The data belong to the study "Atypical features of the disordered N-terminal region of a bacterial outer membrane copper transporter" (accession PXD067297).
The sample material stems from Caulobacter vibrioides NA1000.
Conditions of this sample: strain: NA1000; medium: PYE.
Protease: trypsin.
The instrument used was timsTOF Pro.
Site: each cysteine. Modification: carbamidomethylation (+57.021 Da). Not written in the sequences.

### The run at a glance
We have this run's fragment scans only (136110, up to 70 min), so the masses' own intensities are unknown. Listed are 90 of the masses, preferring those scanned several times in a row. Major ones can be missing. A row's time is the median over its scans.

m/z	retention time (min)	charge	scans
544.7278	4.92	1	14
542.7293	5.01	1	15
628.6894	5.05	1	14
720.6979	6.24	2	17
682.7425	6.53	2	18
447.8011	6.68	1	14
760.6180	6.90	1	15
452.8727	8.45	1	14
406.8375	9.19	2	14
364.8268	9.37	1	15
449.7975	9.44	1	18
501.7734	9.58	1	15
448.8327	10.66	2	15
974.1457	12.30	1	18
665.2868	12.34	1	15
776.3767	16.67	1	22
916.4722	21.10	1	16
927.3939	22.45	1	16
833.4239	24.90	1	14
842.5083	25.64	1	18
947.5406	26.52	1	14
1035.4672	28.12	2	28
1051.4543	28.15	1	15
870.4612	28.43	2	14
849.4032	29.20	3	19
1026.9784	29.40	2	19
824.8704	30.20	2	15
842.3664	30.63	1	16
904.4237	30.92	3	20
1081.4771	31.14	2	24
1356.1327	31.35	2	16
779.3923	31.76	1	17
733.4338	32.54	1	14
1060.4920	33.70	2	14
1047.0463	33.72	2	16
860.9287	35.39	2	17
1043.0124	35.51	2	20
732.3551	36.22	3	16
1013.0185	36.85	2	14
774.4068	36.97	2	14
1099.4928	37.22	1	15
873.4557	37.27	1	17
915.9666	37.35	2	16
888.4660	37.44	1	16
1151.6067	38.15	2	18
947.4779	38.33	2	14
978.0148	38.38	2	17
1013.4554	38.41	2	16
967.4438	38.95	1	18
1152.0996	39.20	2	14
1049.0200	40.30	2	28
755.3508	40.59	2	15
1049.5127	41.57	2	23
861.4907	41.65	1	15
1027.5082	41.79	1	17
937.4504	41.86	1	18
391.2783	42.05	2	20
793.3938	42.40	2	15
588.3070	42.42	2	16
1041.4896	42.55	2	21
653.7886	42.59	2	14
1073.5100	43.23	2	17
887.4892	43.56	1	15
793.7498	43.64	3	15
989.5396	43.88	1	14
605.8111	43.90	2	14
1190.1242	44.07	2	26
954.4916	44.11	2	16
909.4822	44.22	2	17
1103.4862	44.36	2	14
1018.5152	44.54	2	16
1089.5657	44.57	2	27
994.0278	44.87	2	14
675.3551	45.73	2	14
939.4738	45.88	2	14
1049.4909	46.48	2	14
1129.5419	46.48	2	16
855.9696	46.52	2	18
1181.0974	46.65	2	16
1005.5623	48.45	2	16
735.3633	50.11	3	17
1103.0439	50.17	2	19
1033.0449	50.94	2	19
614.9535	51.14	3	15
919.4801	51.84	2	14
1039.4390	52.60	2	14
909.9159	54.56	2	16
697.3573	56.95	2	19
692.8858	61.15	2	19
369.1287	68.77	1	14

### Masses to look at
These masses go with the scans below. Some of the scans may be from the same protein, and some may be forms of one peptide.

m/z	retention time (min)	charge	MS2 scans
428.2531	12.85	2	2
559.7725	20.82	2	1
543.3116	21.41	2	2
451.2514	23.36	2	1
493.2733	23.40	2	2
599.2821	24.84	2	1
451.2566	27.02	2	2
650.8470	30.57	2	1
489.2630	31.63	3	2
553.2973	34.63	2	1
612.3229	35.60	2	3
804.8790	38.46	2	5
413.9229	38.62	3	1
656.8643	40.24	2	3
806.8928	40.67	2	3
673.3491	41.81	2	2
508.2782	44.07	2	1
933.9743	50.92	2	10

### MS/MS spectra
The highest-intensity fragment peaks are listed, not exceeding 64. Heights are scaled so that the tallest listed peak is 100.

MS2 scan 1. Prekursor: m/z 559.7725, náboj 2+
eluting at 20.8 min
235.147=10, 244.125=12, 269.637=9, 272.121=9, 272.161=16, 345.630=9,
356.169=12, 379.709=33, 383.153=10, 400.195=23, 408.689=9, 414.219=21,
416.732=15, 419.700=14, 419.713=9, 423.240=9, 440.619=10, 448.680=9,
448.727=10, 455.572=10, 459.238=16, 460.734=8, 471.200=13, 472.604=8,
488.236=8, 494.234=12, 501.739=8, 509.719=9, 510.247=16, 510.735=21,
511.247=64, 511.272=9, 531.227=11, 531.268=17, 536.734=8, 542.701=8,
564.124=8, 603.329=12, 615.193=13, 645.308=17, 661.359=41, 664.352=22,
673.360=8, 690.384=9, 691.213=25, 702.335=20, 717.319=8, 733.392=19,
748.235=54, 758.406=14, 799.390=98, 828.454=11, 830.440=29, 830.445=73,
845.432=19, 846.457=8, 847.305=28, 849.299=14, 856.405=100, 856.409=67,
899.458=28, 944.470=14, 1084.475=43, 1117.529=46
Matched peaks:
531.27: y4
645.31: y5
702.34: y6
799.39: y7
400.20: y7++
856.41: y8
510.25: y9++
235.15: a2
Peptide: VYGPGNCVPR
Confidence: near certain
Could also be: none

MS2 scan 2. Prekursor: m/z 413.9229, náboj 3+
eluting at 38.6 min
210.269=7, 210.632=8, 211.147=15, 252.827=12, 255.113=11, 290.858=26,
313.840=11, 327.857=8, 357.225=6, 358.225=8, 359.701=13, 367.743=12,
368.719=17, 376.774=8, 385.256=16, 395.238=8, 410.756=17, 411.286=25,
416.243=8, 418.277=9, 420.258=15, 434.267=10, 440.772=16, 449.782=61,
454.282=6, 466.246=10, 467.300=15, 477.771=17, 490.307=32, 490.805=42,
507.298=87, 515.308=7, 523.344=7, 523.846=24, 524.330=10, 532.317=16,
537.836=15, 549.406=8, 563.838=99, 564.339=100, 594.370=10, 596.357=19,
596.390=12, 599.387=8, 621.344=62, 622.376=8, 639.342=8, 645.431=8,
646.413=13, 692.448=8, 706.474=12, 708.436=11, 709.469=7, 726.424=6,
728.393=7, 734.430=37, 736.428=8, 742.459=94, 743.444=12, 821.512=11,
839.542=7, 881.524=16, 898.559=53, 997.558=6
Matched peaks:
532.32: y4
742.46: y6
898.56: y7
449.78: y7++
507.30: y8++
563.84: y9++
708.44: b6
537.84: b9++
881.52: y7-NH3
523.34: internal-RPIR
564.34: y9++ iso1
Peptide: LIDRPIRPLF
Confidence: near certain
Could also be: none

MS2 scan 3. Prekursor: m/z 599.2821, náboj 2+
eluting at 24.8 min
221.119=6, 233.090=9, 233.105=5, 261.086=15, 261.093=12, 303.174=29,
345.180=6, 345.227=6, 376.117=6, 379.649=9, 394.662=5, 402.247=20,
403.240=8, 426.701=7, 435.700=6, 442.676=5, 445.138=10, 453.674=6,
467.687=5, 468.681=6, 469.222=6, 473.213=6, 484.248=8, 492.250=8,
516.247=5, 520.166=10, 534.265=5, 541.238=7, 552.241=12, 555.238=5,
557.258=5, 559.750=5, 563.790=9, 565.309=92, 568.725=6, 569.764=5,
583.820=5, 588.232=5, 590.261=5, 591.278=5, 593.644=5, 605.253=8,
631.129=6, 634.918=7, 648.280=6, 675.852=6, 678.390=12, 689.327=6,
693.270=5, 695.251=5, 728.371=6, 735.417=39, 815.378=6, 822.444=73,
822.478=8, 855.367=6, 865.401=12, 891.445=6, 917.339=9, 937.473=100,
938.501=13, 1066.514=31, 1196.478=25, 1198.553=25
Matched peaks:
303.17: y3
402.25: y4
565.31: y5
678.39: y6
735.42: y7
822.44: y8
937.47: y9
1066.51: y10
261.09: b2
376.12: b3
520.17: b5
445.14: b4-H2O
Peptide: MEDSGLYVAGR
Confidence: near certain
Could also be: none

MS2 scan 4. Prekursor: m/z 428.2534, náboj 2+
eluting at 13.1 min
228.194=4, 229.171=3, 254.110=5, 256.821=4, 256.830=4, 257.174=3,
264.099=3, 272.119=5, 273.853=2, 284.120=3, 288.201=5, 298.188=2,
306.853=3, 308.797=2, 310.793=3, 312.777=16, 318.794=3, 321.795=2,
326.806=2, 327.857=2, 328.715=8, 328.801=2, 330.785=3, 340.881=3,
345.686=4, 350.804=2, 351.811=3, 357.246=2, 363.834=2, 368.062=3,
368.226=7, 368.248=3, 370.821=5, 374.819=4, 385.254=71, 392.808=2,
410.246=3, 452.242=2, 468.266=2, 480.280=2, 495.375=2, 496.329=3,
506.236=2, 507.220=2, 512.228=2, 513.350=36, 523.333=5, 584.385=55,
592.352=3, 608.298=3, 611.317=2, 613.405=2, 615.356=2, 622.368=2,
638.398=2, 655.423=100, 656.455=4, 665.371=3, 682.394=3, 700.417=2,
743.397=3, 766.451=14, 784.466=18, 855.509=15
Matched peaks:
288.20: y2
385.25: y3
513.35: y4
584.39: y5
655.42: y6
784.47: y7
272.12: b3
368.23: y3-NH3
496.33: y4-NH3
638.40: y6-NH3
766.45: y7-H2O
254.11: b3-H2O
Peptide: AEAAKPLR
Confidence: near certain
Could also be: none

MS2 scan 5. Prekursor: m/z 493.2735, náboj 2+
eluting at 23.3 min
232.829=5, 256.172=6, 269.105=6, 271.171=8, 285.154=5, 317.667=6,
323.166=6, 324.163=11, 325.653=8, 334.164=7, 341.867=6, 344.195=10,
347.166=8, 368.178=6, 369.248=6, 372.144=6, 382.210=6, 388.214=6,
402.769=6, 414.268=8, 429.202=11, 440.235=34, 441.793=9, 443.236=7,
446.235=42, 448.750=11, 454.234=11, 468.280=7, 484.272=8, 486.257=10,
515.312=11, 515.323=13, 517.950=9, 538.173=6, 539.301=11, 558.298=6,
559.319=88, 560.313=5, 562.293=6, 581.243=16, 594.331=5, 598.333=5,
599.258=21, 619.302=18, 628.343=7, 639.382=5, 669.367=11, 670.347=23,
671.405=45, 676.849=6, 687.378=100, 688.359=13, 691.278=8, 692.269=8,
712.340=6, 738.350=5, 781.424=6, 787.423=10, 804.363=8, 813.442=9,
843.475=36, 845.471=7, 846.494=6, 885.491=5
Matched peaks:
347.17: y3
446.24: y4
559.32: y5
687.38: y6
344.20: y6++
843.48: y8
639.38: b7
669.37: y6-H2O
670.35: y6-NH3
448.75: y9-H2O++
484.27: precursor-H2O++
285.15: internal-GVQ
Peptide: AAGVQLVDGR
Confidence: near certain
Could also be: none

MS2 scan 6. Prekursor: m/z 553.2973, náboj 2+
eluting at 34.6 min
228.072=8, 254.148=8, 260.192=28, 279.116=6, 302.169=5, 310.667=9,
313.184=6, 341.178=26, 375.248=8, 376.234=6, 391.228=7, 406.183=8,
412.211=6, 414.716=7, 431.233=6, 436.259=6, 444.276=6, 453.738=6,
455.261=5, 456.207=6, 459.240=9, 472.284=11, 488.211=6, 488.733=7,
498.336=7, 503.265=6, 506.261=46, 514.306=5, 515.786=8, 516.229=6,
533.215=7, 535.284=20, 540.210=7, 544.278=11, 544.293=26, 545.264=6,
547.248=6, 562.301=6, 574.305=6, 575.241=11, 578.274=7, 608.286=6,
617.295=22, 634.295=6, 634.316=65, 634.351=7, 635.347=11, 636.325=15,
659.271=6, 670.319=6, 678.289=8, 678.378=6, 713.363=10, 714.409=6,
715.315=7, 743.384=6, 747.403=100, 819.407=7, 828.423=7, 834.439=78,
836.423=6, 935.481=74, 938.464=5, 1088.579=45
Matched peaks:
260.19: y2
506.26: y4
634.32: y5
747.40: y6
834.44: y7
935.48: y8
472.28: b5
617.30: y5-NH3
459.24: y8-H2O++
515.79: y9-H2O++
254.15: b3-H2O
341.18: b4-H2O
713.36: b7-H2O
444.28: a5
544.29: precursor-H2O++
302.17: internal-LTS
488.21: internal-LQMD
Peptide: GLTSLQMDIK
Confidence: near certain
Could also be: none

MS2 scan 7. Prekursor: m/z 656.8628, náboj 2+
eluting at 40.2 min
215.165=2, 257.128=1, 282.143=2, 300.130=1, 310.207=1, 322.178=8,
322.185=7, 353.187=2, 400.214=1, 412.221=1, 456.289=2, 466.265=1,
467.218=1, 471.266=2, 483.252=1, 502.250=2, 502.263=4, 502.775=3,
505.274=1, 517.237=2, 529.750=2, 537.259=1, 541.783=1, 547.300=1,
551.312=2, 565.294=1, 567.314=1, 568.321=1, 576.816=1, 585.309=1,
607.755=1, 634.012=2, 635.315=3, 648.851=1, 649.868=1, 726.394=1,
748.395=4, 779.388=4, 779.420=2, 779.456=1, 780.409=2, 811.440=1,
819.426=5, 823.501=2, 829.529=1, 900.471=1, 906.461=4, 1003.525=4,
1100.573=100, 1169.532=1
Matched peaks:
322.19: y2
635.32: y5
748.40: y6
819.43: y7
906.46: y8
1003.53: y9
502.26: y9++
1100.57: y10
310.21: b3
779.46: b8
517.24: y4-NH3
541.78: y10-H2O++
282.14: internal-PPS
466.27: internal-PPSAL
567.31: internal-PPSALT
Peptide: LVPPSALTPDFR
Confidence: near certain
Could also be: none

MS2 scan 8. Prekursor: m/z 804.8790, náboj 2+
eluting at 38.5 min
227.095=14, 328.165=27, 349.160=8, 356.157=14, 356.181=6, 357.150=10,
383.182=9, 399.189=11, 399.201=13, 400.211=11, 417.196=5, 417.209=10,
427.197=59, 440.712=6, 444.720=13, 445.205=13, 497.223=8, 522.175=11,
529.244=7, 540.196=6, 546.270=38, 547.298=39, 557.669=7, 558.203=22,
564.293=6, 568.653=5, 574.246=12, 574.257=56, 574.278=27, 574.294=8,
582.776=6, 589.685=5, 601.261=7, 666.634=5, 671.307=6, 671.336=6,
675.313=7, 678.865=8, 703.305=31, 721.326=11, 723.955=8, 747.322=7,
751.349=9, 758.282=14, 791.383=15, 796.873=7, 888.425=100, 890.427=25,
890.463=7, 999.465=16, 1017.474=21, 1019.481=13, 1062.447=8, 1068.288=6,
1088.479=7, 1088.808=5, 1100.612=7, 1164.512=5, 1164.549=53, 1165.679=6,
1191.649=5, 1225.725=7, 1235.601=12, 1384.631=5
Matched peaks:
547.30: y5
791.38: y7
888.43: y8
444.72: y8++
1017.47: y9
1164.55: y10
582.78: y10++
1235.60: y11
445.21: b4
721.33: b6
1062.45: b9
999.47: y9-H2O
356.16: b3-H2O
427.20: b4-H2O
574.26: b5-H2O
703.31: b6-H2O
558.20: internal-PEDTD
Peptide: EPFAFEPEDTDAIK
Confidence: very likely
Could also be: none

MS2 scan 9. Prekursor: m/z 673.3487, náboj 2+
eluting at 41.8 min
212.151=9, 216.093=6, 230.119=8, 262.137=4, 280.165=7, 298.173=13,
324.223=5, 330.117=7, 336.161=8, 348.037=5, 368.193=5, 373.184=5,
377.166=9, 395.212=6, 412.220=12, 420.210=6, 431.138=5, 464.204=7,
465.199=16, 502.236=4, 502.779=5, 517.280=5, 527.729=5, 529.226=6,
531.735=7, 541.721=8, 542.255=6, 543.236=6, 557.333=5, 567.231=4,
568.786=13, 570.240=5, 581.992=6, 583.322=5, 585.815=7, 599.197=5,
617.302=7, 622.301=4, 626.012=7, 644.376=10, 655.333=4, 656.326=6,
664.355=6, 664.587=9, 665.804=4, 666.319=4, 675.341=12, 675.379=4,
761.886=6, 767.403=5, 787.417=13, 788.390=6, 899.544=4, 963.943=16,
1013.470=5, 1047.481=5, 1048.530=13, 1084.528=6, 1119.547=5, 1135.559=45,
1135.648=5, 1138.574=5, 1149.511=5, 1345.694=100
Matched peaks:
262.14: y2
377.17: y3
464.20: y4
787.42: y7
1048.53: y9
1135.56: y10
298.17: b3
412.22: b4
656.33: y6-H2O
280.17: b3-H2O
542.26: b5-NH3
655.33: b6-NH3
664.36: precursor-H2O++
1345.69: precursor
Peptide: PISNFLPISDDK
Confidence: near certain
Could also be: none

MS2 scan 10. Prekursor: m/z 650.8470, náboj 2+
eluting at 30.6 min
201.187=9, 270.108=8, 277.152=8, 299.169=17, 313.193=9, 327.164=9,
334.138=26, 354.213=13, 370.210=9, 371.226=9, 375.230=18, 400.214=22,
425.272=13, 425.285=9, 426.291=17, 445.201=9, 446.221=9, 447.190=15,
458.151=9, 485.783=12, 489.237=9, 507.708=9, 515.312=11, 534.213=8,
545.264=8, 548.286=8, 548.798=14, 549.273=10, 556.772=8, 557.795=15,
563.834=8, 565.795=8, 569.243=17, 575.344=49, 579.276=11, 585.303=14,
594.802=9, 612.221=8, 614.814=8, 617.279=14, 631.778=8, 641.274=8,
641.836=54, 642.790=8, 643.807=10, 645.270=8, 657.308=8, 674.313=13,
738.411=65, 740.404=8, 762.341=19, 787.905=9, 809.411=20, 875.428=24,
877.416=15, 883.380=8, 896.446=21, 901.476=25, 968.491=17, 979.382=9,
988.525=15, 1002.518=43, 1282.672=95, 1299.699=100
Matched peaks:
375.23: y3
575.34: y5
738.41: y6
901.48: y7
1002.52: y8
565.80: y9++
299.17: b3
400.21: b4
585.30: y10-H2O++
545.26: b5-H2O
641.84: precursor-H2O++
Peptide: LGQTYYTVSIR
Confidence: near certain
Could also be: none

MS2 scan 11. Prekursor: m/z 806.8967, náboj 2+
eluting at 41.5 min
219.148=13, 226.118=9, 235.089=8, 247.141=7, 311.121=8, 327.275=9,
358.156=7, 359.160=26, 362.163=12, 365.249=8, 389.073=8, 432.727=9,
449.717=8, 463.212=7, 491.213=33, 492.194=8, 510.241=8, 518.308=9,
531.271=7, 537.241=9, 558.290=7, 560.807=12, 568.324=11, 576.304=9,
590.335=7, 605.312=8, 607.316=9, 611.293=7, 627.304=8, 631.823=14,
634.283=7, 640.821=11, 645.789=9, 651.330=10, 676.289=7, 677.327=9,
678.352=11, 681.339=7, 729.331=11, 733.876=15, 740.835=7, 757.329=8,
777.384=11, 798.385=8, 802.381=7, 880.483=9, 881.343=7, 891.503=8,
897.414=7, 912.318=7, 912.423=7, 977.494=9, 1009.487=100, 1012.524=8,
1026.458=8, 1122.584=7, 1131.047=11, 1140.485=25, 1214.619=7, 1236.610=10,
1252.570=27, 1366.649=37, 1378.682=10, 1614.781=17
Matched peaks:
235.09: y2
492.19: y5
912.42: y9
1009.49: y10
1122.58: y11
1366.65: y13
247.14: b2
362.16: b3
491.21: b4
1236.61: b11
1378.68: b13
359.16: y4-H2O
219.15: a2
463.21: a4
798.39: precursor-NH3++
358.16: internal-DEL
518.31: internal-PIAHV
Peptide: FVDELPIAHVDAASE
Confidence: likely
Could also be: none

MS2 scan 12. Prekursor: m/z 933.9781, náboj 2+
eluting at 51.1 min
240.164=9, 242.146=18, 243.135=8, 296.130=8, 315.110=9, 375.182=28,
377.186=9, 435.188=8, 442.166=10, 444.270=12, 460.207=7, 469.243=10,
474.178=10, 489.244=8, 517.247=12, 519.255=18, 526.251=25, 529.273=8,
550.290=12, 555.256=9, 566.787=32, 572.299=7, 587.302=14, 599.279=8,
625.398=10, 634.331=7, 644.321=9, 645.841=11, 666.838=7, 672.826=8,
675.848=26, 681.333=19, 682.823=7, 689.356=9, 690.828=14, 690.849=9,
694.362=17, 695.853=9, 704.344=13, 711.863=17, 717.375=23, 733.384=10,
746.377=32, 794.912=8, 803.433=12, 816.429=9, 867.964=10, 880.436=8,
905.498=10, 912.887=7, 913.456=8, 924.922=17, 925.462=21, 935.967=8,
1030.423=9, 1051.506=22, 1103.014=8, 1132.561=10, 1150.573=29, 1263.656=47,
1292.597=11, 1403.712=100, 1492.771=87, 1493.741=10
Matched peaks:
375.18: y3
717.38: y7
550.29: b5
1051.51: b10
526.25: b10++
1150.57: b11
1263.66: b12
675.85: b13++
1492.77: b15
803.43: b16++
517.25: b10-H2O++
1132.56: b11-H2O
566.79: b11-H2O++
666.84: b13-H2O++
1403.71: b14-H2O
925.46: precursor-NH3++
Peptide: LLAHDADDLSVLSAALQD
Confidence: likely
Could also be: none

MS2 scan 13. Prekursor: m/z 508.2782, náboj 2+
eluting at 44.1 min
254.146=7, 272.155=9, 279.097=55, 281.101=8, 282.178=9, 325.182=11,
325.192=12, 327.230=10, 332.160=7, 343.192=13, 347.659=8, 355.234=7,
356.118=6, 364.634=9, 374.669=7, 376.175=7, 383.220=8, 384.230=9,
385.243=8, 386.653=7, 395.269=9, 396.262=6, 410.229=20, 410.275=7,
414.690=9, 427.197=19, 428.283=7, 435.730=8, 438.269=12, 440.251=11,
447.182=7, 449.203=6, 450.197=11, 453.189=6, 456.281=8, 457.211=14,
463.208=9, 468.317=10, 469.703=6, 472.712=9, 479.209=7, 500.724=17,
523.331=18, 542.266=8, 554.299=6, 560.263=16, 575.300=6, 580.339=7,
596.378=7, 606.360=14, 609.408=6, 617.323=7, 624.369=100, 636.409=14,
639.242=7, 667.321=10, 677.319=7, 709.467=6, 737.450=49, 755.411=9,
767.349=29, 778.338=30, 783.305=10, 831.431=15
Matched peaks:
279.10: y2
831.43: y8
355.23: b4
456.28: b5
624.37: b7
737.45: b8
542.27: y5-H2O
438.27: b5-H2O
606.36: b7-H2O
428.28: a5
596.38: a7
282.18: internal-PAI
Peptide: IAGITPAIME
Confidence: near certain
Could also be: none

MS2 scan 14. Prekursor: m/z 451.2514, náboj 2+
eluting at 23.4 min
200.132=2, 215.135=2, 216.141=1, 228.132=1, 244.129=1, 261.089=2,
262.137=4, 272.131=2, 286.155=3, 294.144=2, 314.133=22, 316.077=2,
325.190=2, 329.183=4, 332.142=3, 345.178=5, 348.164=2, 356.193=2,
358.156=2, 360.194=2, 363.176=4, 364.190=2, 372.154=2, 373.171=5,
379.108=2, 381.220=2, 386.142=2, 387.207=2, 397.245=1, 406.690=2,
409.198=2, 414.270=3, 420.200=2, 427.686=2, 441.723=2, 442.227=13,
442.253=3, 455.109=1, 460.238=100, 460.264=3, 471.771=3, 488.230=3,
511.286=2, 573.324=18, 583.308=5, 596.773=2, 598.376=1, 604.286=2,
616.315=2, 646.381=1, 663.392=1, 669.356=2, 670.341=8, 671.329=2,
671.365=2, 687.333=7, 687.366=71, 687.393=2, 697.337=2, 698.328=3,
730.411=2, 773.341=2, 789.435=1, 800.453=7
Matched peaks:
262.14: y2
460.24: y4
573.32: y5
687.37: y6
800.45: y7
329.18: b3
244.13: y2-H2O
345.18: y3-H2O
442.23: y4-H2O
669.36: y6-H2O
670.34: y6-NH3
442.25: precursor-H2O++
228.13: internal-IN
314.13: internal-PTD
Peptide: TINIPTDK
Confidence: near certain
Could also be: none

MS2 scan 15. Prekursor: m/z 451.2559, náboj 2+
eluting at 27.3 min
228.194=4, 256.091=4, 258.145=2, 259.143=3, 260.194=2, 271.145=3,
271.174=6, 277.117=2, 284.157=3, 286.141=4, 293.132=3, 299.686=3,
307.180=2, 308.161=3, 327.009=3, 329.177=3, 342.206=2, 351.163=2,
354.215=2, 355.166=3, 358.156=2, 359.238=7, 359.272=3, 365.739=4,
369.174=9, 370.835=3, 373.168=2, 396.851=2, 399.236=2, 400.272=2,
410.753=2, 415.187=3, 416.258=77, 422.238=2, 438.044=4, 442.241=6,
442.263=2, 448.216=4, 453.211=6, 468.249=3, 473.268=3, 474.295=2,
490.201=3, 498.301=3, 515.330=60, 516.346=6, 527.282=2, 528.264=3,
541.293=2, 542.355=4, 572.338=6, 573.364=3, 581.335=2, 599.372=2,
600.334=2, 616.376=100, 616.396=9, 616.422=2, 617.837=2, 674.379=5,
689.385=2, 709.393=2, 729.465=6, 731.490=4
Matched peaks:
359.24: y3
416.26: y4
515.33: y5
616.38: y6
729.47: y7
286.14: b3
271.17: y2-NH3
399.24: y4-NH3
498.30: y5-NH3
299.69: y6-H2O++
369.17: b4-H2O
468.25: b5-H2O
709.39: b8-H2O
258.15: a3
Peptide: GDLTVGALR
Confidence: near certain
Could also be: none

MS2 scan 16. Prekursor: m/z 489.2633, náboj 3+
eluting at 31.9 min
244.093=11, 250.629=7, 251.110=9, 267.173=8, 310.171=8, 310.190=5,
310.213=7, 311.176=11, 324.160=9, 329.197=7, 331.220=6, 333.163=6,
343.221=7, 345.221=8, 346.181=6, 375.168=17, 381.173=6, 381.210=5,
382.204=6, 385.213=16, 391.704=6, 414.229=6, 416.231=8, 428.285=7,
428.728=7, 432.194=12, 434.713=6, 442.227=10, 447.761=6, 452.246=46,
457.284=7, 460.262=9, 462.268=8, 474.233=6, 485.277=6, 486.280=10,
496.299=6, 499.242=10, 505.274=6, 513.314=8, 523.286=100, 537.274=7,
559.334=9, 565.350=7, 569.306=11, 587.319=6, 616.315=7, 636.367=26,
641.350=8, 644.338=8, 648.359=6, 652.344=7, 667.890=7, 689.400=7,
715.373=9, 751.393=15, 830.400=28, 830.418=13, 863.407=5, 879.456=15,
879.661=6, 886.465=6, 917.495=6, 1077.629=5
Matched peaks:
310.17: y2
381.21: y3
452.25: y4
523.29: y5
636.37: y6
751.39: y7
879.46: y9
375.17: b3
587.32: b5
644.34: b6
715.37: b7
830.40: b8
569.31: b5-H2O
244.09: internal-GAD
Peptide: MKDLVGADIAAAYK
Confidence: near certain
Could also be: none

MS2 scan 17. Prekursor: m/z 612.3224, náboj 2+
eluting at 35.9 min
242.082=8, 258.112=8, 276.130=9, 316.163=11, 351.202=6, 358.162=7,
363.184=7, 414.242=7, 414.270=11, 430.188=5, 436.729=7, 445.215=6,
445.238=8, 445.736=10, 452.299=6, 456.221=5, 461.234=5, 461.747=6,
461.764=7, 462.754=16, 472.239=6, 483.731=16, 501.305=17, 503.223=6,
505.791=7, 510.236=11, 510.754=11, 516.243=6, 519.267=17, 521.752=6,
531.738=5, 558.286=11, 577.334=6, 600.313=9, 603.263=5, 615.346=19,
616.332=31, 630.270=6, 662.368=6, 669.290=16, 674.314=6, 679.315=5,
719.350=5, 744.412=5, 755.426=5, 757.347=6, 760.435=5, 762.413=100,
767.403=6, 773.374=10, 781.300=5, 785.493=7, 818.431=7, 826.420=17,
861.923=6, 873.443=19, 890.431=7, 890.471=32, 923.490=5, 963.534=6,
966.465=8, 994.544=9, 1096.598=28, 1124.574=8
Matched peaks:
414.27: y4
501.31: y5
615.35: y6
762.41: y7
890.47: y8
445.74: y8++
519.27: y9++
1124.57: y10
744.41: y7-H2O
873.44: y8-NH3
436.73: y8-H2O++
510.75: y9-NH3++
316.16: b3-H2O
445.22: b4-NH3
510.24: internal-SFQF
Peptide: VSFQFNSPGLK
Confidence: near certain
Could also be: none

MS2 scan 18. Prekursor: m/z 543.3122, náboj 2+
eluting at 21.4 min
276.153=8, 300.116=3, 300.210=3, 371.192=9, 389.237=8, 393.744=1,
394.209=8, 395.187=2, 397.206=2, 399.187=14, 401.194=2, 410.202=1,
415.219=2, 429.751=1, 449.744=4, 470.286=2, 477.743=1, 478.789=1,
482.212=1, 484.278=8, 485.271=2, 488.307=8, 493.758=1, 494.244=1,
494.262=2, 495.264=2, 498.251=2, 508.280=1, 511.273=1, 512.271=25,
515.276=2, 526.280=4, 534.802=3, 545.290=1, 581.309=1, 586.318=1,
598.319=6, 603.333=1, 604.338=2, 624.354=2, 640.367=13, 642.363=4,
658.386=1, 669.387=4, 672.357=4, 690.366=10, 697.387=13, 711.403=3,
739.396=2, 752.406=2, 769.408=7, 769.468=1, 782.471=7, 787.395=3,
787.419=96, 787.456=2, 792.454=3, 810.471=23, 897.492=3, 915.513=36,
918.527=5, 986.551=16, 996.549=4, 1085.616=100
Matched peaks:
276.15: y2
389.24: y3
488.31: y4
603.33: y5
690.37: y6
787.42: y7
394.21: y7++
915.51: y8
986.55: y9
598.32: b6
697.39: b7
810.47: b8
672.36: y6-H2O
769.41: y7-H2O
449.74: y8-NH3++
792.45: b8-H2O
669.39: a7
782.47: a8
534.80: precursor-NH3++
1085.62: precursor
300.12: internal-PSD
399.19: internal-PSDV
415.22: internal-SDVL
512.27: internal-PSDVL
640.37: internal-PSDVLK
Peptide: VAKPSDVLKE
Confidence: near certain
Could also be: none

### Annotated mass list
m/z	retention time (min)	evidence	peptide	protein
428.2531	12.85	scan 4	AEAAKPLR	DUF2948 domain-containing protein (A0A0H3CAM6)
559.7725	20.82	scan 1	VYGPGNCVPR	Conserved hypothetical membrane protein (A0A0H3CAP1)
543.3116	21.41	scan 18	VAKPSDVLKE	pnp
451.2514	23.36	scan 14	TINIPTDK	pnp
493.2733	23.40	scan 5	AAGVQLVDGR	Pyridine nucleotide-disulfide oxidoreductase domain-containing protein 2 (A0A0H3CEC1)
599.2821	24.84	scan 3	MEDSGLYVAGR	Isoaspartyl peptidase (A0A0H3C7D4)
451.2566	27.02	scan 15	GDLTVGALR	Lipoprotein (A0A0H3C8L9)
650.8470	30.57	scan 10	LGQTYYTVSIR	Lipoprotein (A0A0H3C8L9)
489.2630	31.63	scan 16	MKDLVGADIAAAYK	pnp
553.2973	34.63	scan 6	GLTSLQMDIK	pnp
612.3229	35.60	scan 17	VSFQFNSPGLK	Isoaspartyl peptidase (A0A0H3C7D4)
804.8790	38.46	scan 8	EPFAFEPEDTDAIK	pnp
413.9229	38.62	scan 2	LIDRPIRPLF	pnp
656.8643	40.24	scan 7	LVPPSALTPDFR	Pyridine nucleotide-disulfide oxidoreductase domain-containing protein 2 (A0A0H3CEC1)
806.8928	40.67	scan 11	FVDELPIAHVDAASE (uncertain)	uvrD, if the peptide is right
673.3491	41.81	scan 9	PISNFLPISDDK	Pyridine nucleotide-disulfide oxidoreductase domain-containing protein 2 (A0A0H3CEC1)
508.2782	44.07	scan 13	IAGITPAIME	pnp
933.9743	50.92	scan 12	LLAHDADDLSVLSAALQD (uncertain)	DUF2948 domain-containing protein (A0A0H3CAM6), if the peptide is right

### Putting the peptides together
- Scans 2, 6, 8, 13, 14, 16 and 18: 7 peptides of Polyribonucleotide nucleotidyltransferase (pnp, B8GWZ0). These scans cover residues 94-103, 229-242, 245-258, 503-522, 559-566 and 661-670 of its 712 residues.
- Scans 3 and 17: 2 peptides of Isoaspartyl peptidase (CCNA_00612, A0A0H3C7D4). These scans cover residues 57-67 and 270-280 of its 294 residues.
- Scans 5, 7 and 9: 3 peptides of Pyridine nucleotide-disulfide oxidoreductase domain-containing protein 2 (CCNA_03221, A0A0H3CEC1). These scans cover residues 87-98, 279-288 and 308-319 of its 543 residues.
- Scans 10 and 15: 2 peptides of Lipoprotein (CCNA_01657, A0A0H3C8L9). These scans cover residues 130-140 and 194-202 of its 214 residues.